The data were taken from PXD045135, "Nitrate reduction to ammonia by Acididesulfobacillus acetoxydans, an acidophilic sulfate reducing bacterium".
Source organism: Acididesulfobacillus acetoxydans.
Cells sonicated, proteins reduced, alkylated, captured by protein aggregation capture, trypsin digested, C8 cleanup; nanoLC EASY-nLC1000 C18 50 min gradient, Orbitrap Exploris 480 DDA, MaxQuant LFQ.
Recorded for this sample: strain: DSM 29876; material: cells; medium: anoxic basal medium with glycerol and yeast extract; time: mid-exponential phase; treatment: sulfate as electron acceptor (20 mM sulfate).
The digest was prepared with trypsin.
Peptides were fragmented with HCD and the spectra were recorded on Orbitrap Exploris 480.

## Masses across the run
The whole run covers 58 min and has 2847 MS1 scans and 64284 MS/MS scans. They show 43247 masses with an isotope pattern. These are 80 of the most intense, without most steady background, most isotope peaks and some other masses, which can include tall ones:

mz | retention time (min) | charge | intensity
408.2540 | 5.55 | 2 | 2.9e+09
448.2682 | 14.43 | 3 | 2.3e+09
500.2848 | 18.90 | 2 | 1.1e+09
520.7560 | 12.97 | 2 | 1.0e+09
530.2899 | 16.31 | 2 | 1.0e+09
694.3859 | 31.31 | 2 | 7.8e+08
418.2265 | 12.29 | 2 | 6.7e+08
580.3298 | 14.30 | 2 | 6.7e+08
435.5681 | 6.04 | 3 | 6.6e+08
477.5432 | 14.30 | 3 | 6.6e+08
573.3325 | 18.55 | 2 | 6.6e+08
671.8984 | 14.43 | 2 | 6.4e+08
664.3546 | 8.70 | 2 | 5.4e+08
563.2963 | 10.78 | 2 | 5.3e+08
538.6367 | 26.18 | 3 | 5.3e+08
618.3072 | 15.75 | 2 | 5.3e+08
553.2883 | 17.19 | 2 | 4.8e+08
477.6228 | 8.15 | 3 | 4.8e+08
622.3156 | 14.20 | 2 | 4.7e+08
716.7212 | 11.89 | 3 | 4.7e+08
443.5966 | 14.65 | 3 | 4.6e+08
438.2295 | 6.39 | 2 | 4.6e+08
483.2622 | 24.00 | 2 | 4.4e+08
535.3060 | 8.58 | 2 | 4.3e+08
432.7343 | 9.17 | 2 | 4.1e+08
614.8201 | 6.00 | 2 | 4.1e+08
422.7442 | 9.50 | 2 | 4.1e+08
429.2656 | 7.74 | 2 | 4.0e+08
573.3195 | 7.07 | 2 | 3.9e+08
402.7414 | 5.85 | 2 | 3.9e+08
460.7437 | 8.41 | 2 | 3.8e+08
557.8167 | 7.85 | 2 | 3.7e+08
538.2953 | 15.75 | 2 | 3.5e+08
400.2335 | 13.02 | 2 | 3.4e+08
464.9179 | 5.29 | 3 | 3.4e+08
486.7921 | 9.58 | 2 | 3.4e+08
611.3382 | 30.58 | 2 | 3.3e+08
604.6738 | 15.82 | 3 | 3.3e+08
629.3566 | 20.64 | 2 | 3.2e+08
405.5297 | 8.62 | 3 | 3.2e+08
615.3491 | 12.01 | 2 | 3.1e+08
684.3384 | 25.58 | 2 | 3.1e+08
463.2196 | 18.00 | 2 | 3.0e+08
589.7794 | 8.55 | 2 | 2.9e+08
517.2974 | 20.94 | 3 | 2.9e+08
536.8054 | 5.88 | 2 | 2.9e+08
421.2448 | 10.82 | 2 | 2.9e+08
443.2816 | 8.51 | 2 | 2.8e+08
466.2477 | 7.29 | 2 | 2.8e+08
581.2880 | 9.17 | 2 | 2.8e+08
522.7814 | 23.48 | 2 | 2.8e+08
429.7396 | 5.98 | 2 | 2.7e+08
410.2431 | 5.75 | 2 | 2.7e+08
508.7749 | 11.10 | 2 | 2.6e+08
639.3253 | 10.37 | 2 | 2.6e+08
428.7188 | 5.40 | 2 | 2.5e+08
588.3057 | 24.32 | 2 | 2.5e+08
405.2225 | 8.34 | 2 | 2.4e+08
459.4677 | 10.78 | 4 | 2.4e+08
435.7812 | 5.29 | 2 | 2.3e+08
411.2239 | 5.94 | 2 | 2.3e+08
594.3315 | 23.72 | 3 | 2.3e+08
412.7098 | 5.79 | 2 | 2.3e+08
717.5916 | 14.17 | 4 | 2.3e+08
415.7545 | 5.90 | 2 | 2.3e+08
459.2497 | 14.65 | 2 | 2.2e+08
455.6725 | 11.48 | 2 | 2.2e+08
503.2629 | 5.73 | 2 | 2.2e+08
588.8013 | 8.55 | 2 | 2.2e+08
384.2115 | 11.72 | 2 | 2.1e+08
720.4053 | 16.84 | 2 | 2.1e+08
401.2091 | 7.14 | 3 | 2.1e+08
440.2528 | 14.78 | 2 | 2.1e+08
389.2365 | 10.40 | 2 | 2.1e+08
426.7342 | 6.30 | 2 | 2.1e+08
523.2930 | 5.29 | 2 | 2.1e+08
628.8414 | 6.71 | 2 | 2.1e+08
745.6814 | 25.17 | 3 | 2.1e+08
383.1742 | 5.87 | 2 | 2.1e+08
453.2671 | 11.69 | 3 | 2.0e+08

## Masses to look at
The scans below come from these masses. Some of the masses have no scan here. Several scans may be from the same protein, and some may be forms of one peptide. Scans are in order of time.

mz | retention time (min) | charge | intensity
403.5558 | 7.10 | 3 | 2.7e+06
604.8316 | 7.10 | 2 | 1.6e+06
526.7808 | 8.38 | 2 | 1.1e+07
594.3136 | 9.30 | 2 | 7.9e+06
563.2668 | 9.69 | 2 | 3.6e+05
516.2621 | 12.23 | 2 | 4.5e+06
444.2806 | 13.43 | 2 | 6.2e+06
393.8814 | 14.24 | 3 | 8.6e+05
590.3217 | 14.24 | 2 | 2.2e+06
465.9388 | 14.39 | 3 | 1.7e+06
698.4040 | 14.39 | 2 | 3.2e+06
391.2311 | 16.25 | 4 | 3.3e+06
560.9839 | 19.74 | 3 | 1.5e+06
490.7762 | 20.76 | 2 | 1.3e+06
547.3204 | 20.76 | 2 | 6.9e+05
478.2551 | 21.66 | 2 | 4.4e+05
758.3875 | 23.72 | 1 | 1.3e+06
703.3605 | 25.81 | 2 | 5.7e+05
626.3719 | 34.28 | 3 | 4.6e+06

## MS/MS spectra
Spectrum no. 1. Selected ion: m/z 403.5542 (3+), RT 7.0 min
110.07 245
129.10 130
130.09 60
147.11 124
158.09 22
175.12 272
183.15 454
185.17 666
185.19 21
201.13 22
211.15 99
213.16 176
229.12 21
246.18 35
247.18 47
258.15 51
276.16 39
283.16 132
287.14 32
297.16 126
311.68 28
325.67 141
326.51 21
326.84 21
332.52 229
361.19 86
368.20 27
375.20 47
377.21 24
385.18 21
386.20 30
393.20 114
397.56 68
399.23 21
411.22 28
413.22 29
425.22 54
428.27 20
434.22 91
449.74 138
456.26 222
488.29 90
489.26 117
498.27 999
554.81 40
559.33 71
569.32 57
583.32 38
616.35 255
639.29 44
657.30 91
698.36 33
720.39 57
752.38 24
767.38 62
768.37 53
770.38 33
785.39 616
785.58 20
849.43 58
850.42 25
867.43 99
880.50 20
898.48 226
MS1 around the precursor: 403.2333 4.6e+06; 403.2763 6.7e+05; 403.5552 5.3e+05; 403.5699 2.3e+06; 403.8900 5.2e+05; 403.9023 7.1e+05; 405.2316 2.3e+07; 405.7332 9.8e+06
Rank 1: REIGHGALAER, probability 90%
Annotation: 175.12 = y1 | 375.20 = y3 | 488.29 = y4 | 559.33 = y5 | 616.35 = y6 | 377.21 = y7^2 | 399.23 = b3 | 456.26 = b4 | 297.16 = b5^2 | 325.67 = b6^2 | 361.19 = b7^2 | 158.09 = y1-17 | 287.14 = y2-17 | 368.20 = y7-18^2 | 428.27 = a4 | 397.56 = parent-18^3 | 110.07 = Imm-H
Another precursor seems to contribute: VLPISERHEK (3+), giving 147.11 = y1 | 213.16 = b2 | 276.16 = y2 | 413.22 = y3 | 569.32 = y4 | 698.36 = y5 | 785.39 = y6 | 898.48 = y7

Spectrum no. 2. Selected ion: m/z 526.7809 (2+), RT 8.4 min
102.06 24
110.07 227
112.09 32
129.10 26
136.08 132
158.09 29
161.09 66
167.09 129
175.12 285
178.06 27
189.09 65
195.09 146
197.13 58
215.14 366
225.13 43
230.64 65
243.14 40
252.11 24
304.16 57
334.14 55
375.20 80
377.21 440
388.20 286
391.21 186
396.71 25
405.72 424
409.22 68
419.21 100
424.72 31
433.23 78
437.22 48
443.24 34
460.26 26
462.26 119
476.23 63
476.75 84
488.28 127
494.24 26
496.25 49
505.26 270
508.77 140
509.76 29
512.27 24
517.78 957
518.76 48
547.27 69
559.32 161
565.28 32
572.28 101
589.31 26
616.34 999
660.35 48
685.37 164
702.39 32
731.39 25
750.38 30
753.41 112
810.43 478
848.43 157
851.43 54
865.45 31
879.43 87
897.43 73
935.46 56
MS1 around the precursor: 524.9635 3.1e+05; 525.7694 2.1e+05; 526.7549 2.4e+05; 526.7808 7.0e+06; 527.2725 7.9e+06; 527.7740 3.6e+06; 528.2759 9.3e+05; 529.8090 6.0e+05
Against scan 1, this peptide measures about 156.09 Da lighter. Recurring here: scan 1's y1, y3, y4, y5, y6 and y7^2. Shifted by that mass: scan 1's b3 to 243.14 (b2 here).
Rank 1: EIGHGALAER, probability 99%
Annotation: 175.12 = y1 | 304.16 = y2 | 375.20 = y3 | 488.28 = y4 | 559.32 = y5 | 616.34 = y6 | 753.41 = y7 | 377.21 = y7^2 | 810.43 = y8 | 405.72 = y8^2 | 462.26 = y9^2 | 243.14 = b2 | 437.22 = b4 | 494.24 = b5 | 565.28 = b6 | 158.09 = y1-17 | 396.71 = y8-18^2 | 225.13 = b2-18 | 419.21 = b4-18 | 476.23 = b5-18 | 547.27 = b6-18 | 660.35 = b7-18 | 731.39 = b8-18 | 102.06 = a1 | 215.14 = a2 | 409.22 = a4 | 517.78 = parent-18^2 | 167.09 = int. GH-28 | 195.09 = int. GH | 252.11 = int. GHG | 110.07 = Imm-H | 112.09 = Imm-R-17
Another precursor seems to contribute: TSYLERER (2+), giving 189.09 = b2 | 460.26 = y3 | 589.31 = y4 | 702.39 = y5 | 750.38 = b6 | 865.45 = y6 | 879.43 = b7

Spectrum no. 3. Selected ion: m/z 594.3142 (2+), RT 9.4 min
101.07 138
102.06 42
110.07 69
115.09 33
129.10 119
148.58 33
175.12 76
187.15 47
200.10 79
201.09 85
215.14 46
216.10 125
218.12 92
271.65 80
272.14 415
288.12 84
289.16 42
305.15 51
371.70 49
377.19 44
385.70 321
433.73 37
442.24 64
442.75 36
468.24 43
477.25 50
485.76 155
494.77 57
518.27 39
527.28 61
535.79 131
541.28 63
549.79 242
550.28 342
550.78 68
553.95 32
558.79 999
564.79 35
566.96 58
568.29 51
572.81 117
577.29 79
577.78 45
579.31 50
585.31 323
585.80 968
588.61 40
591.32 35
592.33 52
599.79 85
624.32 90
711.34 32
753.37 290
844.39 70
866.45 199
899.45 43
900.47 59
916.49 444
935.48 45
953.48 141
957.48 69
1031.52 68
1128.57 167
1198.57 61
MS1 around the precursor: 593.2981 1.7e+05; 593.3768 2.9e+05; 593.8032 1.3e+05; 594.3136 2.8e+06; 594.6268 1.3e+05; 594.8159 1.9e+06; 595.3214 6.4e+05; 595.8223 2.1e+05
Rank 1: RDNRVELSQA, probability 99%
Annotation: 218.12 = y2 | 305.15 = y3 | 916.49 = y8 | 1031.52 = y9 | 272.14 = b2 | 385.70 = b6^2 | 442.24 = b7^2 | 485.76 = b8^2 | 549.79 = b9^2 | 200.10 = y2-18 | 201.09 = y2-17 | 288.12 = y3-17 | 899.45 = y8-17 | 624.32 = b5-17 | 753.37 = b6-17 | 377.19 = b6-17^2 | 866.45 = b7-17 | 433.73 = b7-17^2 | 953.48 = b8-17 | 477.25 = b8-17^2 | 541.28 = b9-17^2 | 585.31 = parent-18^2 | 585.80 = parent-17^2 | 216.10 = int. SQ | 101.07 = Imm-Q | 102.06 = Imm-E

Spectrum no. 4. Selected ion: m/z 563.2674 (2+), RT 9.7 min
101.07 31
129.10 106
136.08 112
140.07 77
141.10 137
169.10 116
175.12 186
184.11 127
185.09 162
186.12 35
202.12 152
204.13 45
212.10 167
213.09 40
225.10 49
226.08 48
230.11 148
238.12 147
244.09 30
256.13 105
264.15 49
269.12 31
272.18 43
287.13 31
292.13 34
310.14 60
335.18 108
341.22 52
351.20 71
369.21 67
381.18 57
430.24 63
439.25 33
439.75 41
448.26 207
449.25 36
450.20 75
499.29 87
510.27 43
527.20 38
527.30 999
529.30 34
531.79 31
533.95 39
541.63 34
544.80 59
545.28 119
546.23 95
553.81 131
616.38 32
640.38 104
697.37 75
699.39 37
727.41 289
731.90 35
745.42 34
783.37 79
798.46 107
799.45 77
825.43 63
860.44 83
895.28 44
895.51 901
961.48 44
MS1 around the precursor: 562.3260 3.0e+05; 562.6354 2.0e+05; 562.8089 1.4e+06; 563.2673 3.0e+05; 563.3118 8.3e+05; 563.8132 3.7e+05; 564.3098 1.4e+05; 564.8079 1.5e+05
Rank 1: (ac)-SNVENDHIR, probability 85% / none of these, probability 15%
Annotation: 175.12 = y1 | 783.37 = y6 | 244.09 = b2 | 226.08 = b2-18
Another precursor seems to contribute: QTPASLPPASR (2+), giving 230.11 = b2 | 430.24 = y4 | 527.30 = y5 | 727.41 = y7 | 895.51 = y9

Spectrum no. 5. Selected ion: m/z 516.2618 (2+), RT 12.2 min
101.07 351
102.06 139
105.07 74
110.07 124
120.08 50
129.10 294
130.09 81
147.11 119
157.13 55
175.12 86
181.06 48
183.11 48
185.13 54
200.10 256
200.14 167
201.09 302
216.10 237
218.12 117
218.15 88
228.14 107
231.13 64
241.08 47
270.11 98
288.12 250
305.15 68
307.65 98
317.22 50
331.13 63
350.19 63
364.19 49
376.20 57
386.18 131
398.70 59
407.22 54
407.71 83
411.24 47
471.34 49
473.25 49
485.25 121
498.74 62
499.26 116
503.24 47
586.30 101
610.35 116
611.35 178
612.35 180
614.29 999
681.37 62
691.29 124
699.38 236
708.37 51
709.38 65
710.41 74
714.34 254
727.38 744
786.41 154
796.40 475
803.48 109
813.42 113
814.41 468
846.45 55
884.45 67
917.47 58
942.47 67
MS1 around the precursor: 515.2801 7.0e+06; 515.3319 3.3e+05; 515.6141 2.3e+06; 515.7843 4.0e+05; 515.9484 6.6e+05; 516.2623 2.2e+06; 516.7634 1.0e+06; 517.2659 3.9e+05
Relative to scan 3, this peptide measures about 156.10 Da lighter. Recurring here: that scan's y2 and y3. Moved by the same mass, divided by the ion's charge: that scan's b6^2 to 307.65 (b5^2 here), b7^2 to 364.19 (b6^2 here), b8^2 to 407.71 (b7^2 here).
Rank 1: DNRVELSQA, probability 99%
Annotation: 218.12 = y2 | 305.15 = y3 | 386.18 = b3 | 485.25 = b4 | 614.29 = b5 | 307.65 = b5^2 | 727.38 = b6 | 364.19 = b6^2 | 814.41 = b7 | 407.71 = b7^2 | 942.47 = b8 | 200.10 = y2-18 | 201.09 = y2-17 | 288.12 = y3-17 | 796.40 = b7-18 | 398.70 = b7-18^2 | 586.30 = a5 | 699.38 = a6 | 786.41 = a7 | 216.10 = int. SQ | 101.07 = Imm-Q | 102.06 = Imm-E

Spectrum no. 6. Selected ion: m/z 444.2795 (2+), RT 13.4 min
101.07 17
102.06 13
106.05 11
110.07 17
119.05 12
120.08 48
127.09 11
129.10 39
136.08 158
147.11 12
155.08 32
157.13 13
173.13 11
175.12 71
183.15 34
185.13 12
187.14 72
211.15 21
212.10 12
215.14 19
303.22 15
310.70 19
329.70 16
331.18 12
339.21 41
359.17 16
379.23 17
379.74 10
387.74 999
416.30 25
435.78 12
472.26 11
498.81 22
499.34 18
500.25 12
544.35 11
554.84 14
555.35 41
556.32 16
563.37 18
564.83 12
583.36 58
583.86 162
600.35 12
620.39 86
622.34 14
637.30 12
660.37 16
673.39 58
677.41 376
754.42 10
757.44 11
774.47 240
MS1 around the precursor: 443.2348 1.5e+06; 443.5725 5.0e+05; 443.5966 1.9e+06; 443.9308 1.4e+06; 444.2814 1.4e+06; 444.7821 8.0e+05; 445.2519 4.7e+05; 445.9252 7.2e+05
Rank 1: IPGGFIKR, probability 99%
Annotation: 175.12 = y1 | 303.22 = y2 | 416.30 = y3 | 563.37 = y4 | 620.39 = y5 | 310.70 = y5^2 | 677.41 = y6 | 339.21 = y6^2 | 774.47 = y7 | 387.74 = y7^2 | 211.15 = b2 | 472.26 = b5 | 757.44 = y7-17 | 183.15 = a2 | 127.09 = int. PG-28 | 155.08 = int. PG | 212.10 = int. PGG | 359.17 = int. PGGF | 600.35 = int. PGGFIK | 120.08 = Imm-F

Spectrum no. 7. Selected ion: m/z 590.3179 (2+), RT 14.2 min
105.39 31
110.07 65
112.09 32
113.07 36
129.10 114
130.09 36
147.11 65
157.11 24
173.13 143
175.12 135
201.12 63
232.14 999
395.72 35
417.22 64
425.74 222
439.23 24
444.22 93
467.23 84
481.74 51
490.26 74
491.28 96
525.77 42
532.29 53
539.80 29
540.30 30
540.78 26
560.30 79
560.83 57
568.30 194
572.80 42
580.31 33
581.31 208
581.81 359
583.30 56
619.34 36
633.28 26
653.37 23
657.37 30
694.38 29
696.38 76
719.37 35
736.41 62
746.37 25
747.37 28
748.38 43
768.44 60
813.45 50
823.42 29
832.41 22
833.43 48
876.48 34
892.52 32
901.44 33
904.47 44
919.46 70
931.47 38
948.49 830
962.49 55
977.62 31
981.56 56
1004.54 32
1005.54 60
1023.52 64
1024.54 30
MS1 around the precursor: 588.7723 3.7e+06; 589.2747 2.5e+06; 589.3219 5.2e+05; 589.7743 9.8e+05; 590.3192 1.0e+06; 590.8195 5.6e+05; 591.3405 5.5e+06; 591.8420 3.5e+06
Rank 1: TVEHIRPDGR, probability 99%
Annotation: 175.12 = y1 | 232.14 = y2 | 444.22 = y4 | 425.74 = y7^2 | 490.26 = y8^2 | 539.80 = y9^2 | 201.12 = b2 | 467.23 = b4 | 580.31 = b5 | 736.41 = b6 | 948.49 = b8 | 157.11 = y1-18 | 583.30 = y5-17 | 696.38 = y6-17 | 417.22 = y7-17^2 | 962.49 = y8-17 | 481.74 = y8-17^2 | 931.47 = b8-17 | 173.13 = a2 | 439.23 = a4 | 581.31 = parent-18^2 | 581.81 = parent-17^2 | 110.07 = Imm-H | 112.09 = Imm-R-17 | 540.30 = y9^2 13C

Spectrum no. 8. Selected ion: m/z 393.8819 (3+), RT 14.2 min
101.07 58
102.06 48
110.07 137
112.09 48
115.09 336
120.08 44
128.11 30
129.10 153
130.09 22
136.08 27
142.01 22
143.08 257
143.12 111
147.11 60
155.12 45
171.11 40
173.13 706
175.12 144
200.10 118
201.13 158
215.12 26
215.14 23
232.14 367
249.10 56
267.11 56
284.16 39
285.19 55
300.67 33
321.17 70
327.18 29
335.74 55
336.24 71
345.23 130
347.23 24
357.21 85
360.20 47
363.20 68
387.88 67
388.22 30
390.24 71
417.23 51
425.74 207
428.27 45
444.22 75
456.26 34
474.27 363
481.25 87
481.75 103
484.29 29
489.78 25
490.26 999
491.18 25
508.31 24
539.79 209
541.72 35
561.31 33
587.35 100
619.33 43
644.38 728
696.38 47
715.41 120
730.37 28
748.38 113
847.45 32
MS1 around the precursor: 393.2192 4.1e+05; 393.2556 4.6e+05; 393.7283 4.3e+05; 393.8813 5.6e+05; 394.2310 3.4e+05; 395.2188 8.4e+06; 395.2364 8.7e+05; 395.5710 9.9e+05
Same neutral mass as scan 7, at another charge and at about the same time. Recurring here: that scan's b2, y1, y2, y4, y7^2, y8^2 and y9^2.
Rank 1: TVEHIRPDGR, probability 99%
Annotation: 175.12 = y1 | 232.14 = y2 | 444.22 = y4 | 300.67 = y5^2 | 357.21 = y6^2 | 425.74 = y7^2 | 284.16 = y7^3 | 490.26 = y8^2 | 327.18 = y8^3 | 539.79 = y9^2 | 201.13 = b2 | 215.12 = y2-17 | 696.38 = y6-17 | 417.23 = y7-17^2 | 481.25 = y8-18^2 | 360.20 = b6-17^2 | 173.13 = a2 | 387.88 = parent-18^3 | 249.10 = int. EH-18 | 267.11 = int. EH | 102.06 = Imm-E | 110.07 = Imm-H | 112.09 = Imm-R-17 | 481.75 = y8-18^2 13C

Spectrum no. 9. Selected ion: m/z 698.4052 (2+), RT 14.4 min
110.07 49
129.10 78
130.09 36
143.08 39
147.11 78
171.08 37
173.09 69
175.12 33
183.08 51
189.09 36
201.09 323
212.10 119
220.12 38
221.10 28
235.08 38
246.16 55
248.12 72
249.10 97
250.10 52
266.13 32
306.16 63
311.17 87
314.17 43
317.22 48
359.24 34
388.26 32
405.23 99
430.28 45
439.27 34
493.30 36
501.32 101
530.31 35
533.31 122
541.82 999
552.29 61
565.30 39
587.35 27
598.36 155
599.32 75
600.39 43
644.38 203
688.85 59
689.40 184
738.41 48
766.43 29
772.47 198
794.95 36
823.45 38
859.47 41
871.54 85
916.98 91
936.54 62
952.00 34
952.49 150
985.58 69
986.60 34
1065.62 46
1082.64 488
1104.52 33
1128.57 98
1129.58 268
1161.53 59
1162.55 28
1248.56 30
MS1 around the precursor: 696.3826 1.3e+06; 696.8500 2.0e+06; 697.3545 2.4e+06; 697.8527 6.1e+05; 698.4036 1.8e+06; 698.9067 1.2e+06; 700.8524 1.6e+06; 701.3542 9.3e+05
Rank 1: EALPNVKGAQAGLK, probability 99%
Annotation: 147.11 = y1 | 317.22 = y3 | 388.26 = y4 | 587.35 = y6 | 644.38 = y7 | 772.47 = y8 | 871.54 = y9 | 985.58 = y10 | 493.30 = y10^2 | 1082.64 = y11 | 541.82 = y11^2 | 598.36 = y12^2 | 201.09 = b2 | 314.17 = b3 | 405.23 = b8^2 | 129.10 = y1-18 | 130.09 = y1-17 | 533.31 = y11-17^2 | 183.08 = b2-18 | 173.09 = a2 | 689.40 = parent-18^2 | 212.10 = int. PN | 311.17 = int. PNV | 439.27 = int. PNVK

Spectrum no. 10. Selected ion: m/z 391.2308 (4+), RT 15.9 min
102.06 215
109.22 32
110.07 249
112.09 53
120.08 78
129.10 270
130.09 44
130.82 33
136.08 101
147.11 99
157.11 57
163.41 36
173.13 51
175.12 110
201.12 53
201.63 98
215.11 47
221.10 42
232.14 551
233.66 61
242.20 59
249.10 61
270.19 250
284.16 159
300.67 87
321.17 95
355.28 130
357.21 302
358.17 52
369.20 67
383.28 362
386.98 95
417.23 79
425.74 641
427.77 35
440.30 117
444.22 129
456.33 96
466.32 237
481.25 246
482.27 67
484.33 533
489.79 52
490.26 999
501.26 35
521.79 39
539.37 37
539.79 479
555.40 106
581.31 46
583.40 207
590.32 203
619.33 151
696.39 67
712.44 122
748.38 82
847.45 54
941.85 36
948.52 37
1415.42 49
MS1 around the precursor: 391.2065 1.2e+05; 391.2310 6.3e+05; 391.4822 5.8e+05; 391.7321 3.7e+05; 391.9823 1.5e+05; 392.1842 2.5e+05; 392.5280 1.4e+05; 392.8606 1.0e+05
Compared with scan 8, this peptide measures about 382.27 Da heavier. Shared peaks include that scan's y2, y4, y5^2, y6^2, y7^2, y7^3, y8^2 and y9^2. Shifted by that mass: scan 8's b2 to 583.40 (b5 here).
Rank 1: RLITVEHIRPDGR, probability 99%
Annotation: 175.12 = y1 | 232.14 = y2 | 444.22 = y4 | 300.67 = y5^2 | 357.21 = y6^2 | 425.74 = y7^2 | 284.16 = y7^3 | 490.26 = y8^2 | 539.79 = y9^2 | 590.32 = y10^2 | 270.19 = b2 | 383.28 = b3 | 484.33 = b4 | 583.40 = b5 | 712.44 = b6 | 157.11 = y1-18 | 215.11 = y2-17 | 696.39 = y6-17 | 417.23 = y7-17^2 | 481.25 = y8-18^2 | 581.31 = y10-18^2 | 466.32 = b4-18 | 233.66 = b4-18^2 | 242.20 = a2 | 355.28 = a3 | 456.33 = a4 | 555.40 = a5 | 386.98 = parent-17^4 | 173.13 = int. TV-28 | 201.12 = int. TV | 102.06 = Imm-E | 110.07 = Imm-H | 112.09 = Imm-R-17

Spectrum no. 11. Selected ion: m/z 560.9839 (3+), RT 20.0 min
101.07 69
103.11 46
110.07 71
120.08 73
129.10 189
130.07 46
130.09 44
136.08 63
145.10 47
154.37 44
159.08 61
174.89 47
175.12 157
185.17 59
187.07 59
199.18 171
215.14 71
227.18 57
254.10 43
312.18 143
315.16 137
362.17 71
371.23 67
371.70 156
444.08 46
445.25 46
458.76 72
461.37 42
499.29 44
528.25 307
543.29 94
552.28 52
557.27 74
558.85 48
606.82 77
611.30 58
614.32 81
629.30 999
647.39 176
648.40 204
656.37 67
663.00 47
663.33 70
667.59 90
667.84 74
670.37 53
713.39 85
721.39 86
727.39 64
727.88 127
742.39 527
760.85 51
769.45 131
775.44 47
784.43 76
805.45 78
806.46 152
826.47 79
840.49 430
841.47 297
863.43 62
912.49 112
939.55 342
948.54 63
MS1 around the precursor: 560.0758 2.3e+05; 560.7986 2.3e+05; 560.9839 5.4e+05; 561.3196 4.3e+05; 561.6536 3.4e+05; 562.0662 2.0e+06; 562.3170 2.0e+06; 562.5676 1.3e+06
Rank 1: ILDKEGIAVITSEHR, probability 99%
Annotation: 175.12 = y1 | 312.18 = y2 | 528.25 = y4 | 629.30 = y5 | 315.16 = y5^2 | 742.39 = y6 | 371.70 = y6^2 | 912.49 = y8 | 670.37 = y12^2 | 727.88 = y13^2 | 784.43 = y14^2 | 227.18 = b2 | 656.37 = b6 | 769.45 = b7 | 840.49 = b8 | 939.55 = b9 | 611.30 = y5-18 | 775.44 = y14-18^2 | 199.18 = a2 | 159.08 = int. EG-28 | 187.07 = int. EG | 215.14 = int. IT | 110.07 = Imm-H

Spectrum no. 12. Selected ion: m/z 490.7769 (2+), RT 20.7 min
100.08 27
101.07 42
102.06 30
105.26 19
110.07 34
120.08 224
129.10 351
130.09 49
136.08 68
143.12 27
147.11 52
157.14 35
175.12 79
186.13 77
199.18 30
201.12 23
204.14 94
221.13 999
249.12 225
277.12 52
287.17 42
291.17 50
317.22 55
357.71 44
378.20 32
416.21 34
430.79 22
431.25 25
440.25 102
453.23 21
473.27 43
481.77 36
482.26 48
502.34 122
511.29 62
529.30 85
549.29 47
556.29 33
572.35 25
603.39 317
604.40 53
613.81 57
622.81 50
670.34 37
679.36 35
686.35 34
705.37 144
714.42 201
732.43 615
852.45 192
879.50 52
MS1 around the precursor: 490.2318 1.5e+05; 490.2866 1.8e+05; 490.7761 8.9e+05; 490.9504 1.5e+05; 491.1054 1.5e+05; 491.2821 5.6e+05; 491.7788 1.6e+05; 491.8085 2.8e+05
Rank 1: TFETGKIGK, probability 99%
Annotation: 147.11 = y1 | 204.14 = y2 | 317.22 = y3 | 502.34 = y5 | 603.39 = y6 | 732.43 = y7 | 879.50 = y8 | 440.25 = y8^2 | 249.12 = b2 | 129.10 = y1-18 | 130.09 = y1-17 | 186.13 = y2-18 | 714.42 = y7-18 | 357.71 = y7-18^2 | 431.25 = y8-18^2 | 221.13 = a2 | 481.77 = parent-18^2 | 482.26 = parent-17^2 | 277.12 = int. FE | 287.17 = int. TGK | 102.06 = Imm-E | 120.08 = Imm-F

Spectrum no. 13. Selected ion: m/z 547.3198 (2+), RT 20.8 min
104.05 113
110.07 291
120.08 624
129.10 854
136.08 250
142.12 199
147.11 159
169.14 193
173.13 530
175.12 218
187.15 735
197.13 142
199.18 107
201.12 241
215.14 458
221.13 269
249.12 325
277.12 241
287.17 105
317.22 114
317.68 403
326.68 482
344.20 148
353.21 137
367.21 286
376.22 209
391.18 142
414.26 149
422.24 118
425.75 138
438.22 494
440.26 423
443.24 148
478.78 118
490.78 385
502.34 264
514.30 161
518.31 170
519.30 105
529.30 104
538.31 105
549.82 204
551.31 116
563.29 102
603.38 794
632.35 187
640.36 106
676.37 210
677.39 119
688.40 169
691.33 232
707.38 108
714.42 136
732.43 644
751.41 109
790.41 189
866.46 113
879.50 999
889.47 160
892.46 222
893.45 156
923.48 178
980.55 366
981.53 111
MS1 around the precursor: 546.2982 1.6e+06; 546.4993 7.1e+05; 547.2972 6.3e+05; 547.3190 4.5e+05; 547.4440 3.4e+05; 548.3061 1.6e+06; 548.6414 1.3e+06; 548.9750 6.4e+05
Compared with scan 12, this peptide measures about 113.09 Da heavier. The two peak together, so the shorter may have broken off the longer in the ion source. Shared peaks include scan 12's y1, y3, y5, y6, y7, y8 and y8^2.
Rank 1: LTFETGKIGK, probability 99%
Annotation: 147.11 = y1 | 317.22 = y3 | 502.34 = y5 | 603.38 = y6 | 732.43 = y7 | 879.50 = y8 | 440.26 = y8^2 | 980.55 = y9 | 490.78 = y9^2 | 215.14 = b2 | 129.10 = y1-18 | 714.42 = y7-18 | 197.13 = b2-18 | 344.20 = b3-18 | 187.15 = a2 | 538.31 = parent-18^2 | 287.17 = int. TGK | 120.08 = Imm-F

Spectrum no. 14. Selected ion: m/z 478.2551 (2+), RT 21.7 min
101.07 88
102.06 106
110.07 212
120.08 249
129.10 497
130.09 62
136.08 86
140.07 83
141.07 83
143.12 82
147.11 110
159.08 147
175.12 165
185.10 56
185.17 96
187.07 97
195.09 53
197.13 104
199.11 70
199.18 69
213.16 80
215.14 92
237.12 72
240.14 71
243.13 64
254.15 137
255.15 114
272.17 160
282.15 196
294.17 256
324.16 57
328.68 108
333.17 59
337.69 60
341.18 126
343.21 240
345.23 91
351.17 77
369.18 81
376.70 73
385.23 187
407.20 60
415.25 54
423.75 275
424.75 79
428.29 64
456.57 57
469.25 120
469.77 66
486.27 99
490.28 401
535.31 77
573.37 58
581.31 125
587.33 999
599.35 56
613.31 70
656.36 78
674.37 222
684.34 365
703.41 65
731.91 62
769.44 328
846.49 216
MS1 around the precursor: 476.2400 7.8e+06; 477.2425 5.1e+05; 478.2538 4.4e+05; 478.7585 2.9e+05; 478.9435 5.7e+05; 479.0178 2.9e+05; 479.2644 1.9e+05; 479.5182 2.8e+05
Rank 1: no peptide assigned

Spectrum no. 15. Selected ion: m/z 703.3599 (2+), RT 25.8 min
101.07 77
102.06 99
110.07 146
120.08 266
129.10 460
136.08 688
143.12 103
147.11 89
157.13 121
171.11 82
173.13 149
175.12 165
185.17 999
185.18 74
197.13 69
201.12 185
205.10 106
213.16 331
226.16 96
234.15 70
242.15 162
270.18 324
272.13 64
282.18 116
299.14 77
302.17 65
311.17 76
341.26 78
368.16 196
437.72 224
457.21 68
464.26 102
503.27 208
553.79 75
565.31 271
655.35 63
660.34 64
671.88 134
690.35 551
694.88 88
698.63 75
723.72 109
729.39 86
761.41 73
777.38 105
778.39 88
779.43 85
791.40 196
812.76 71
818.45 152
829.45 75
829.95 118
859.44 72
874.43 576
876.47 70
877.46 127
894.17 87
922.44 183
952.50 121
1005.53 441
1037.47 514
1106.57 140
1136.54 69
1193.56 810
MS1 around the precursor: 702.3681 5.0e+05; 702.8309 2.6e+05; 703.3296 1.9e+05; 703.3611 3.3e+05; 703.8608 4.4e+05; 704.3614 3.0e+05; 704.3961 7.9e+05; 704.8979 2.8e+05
Rank 1: VIGVDMTPEMVSK, probability 99%
Annotation: 147.11 = y1 | 234.15 = y2 | 464.26 = y4 | 690.35 = y6 | 791.40 = y7 | 922.44 = y8 | 1037.47 = y9 | 1136.54 = y10 | 1193.56 = y11 | 213.16 = b2 | 270.18 = b3 | 129.10 = y1-18 | 185.17 = a2 | 272.13 = int. GVD | 457.21 = int. PEMV | 102.06 = Imm-E
Another precursor seems to contribute: GFYYPPDPASYK (2+), giving 205.10 = b2 | 368.16 = b3 | 565.31 = y5 | 777.38 = y7 | 874.43 = y8

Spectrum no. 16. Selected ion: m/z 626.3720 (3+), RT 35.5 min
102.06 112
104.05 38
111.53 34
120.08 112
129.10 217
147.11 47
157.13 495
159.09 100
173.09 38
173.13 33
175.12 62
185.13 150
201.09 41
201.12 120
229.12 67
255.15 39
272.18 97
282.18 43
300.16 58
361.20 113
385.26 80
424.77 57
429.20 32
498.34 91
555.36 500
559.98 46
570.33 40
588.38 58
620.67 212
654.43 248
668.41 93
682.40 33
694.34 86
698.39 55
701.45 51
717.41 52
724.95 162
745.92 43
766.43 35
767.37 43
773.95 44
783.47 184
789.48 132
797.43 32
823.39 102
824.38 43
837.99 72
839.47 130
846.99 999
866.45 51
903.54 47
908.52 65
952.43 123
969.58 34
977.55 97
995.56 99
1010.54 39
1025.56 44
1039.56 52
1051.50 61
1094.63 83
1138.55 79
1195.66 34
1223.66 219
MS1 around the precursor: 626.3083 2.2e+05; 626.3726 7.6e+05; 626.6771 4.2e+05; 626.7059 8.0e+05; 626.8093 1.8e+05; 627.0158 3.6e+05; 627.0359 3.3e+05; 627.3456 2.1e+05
Rank 1: ALDEIRPISVEVGLLPR, probability 99%
Annotation: 175.12 = y1 | 272.18 = y2 | 385.26 = y3 | 498.34 = y4 | 555.36 = y5 | 654.43 = y6 | 783.47 = y7 | 969.58 = y9 | 668.41 = y12^2 | 724.95 = y13^2 | 789.48 = y14^2 | 846.99 = y15^2 | 903.54 = y16^2 | 185.13 = b2 | 300.16 = b3 | 429.20 = b4 | 698.39 = b6 | 908.52 = b8 | 995.56 = b9 | 1094.63 = b10 | 1223.66 = b11 | 255.15 = y2-17 | 837.99 = y15-18^2 | 977.55 = b9-18 | 157.13 = a2 | 201.12 = int. IS | 229.12 = int. LD | 102.06 = Imm-E

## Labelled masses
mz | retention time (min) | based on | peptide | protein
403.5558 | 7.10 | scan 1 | REIGHGALAER | pnp
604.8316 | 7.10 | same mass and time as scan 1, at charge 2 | REIGHGALAER | pnp
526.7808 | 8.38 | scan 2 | EIGHGALAER | pnp
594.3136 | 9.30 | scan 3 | RDNRVELSQA | DUF1659 domain-containing protein (A0A8S0XD61)
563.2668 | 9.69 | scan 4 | (ac)-SNVENDHIR | Arsenite methyltransferase (A0A8S0W856)
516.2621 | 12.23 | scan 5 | DNRVELSQA | DUF1659 domain-containing protein (A0A8S0XD61)
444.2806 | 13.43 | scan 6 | IPGGFIKR | pnp
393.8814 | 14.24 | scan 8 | TVEHIRPDGR | pnp
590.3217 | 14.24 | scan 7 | TVEHIRPDGR | pnp
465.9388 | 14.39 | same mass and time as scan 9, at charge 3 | EALPNVKGAQAGLK | pnp
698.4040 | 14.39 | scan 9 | EALPNVKGAQAGLK | pnp
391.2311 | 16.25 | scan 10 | RLITVEHIRPDGR | pnp
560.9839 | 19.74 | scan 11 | ILDKEGIAVITSEHR | DsrC-like domain protein (A0A8S0WAB5)
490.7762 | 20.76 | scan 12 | TFETGKIGK | pnp
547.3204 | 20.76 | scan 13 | LTFETGKIGK | pnp
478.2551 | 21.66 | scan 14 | unassigned | -
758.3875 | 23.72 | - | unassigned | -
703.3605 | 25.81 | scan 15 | VIGVDMTPEMVSK | Arsenite methyltransferase (A0A8S0W856)
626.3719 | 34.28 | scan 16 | ALDEIRPISVEVGLLPR | pnp

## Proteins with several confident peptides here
- Scans 1, 2, 6, 7, 8, 9, 10, 12, 13 and 16: 9 peptides of Polyribonucleotide nucleotidyltransferase (pnp, A0A8S0WH99). These scans cover residues 17-26, 74-81, 312-341, 404-414 and 702-715 of its 718 residues.
- Scans 3 and 5: 2 peptides of DUF1659 domain-containing protein (DEACI_2072, A0A8S0XD61). These scans cover residues 65-74 of its 74 residues.
- Scans 4 and 15: 2 peptides of Arsenite methyltransferase (DEACI_1450, A0A8S0W856). These scans cover residues 2-10 and 110-122 of its 268 residues.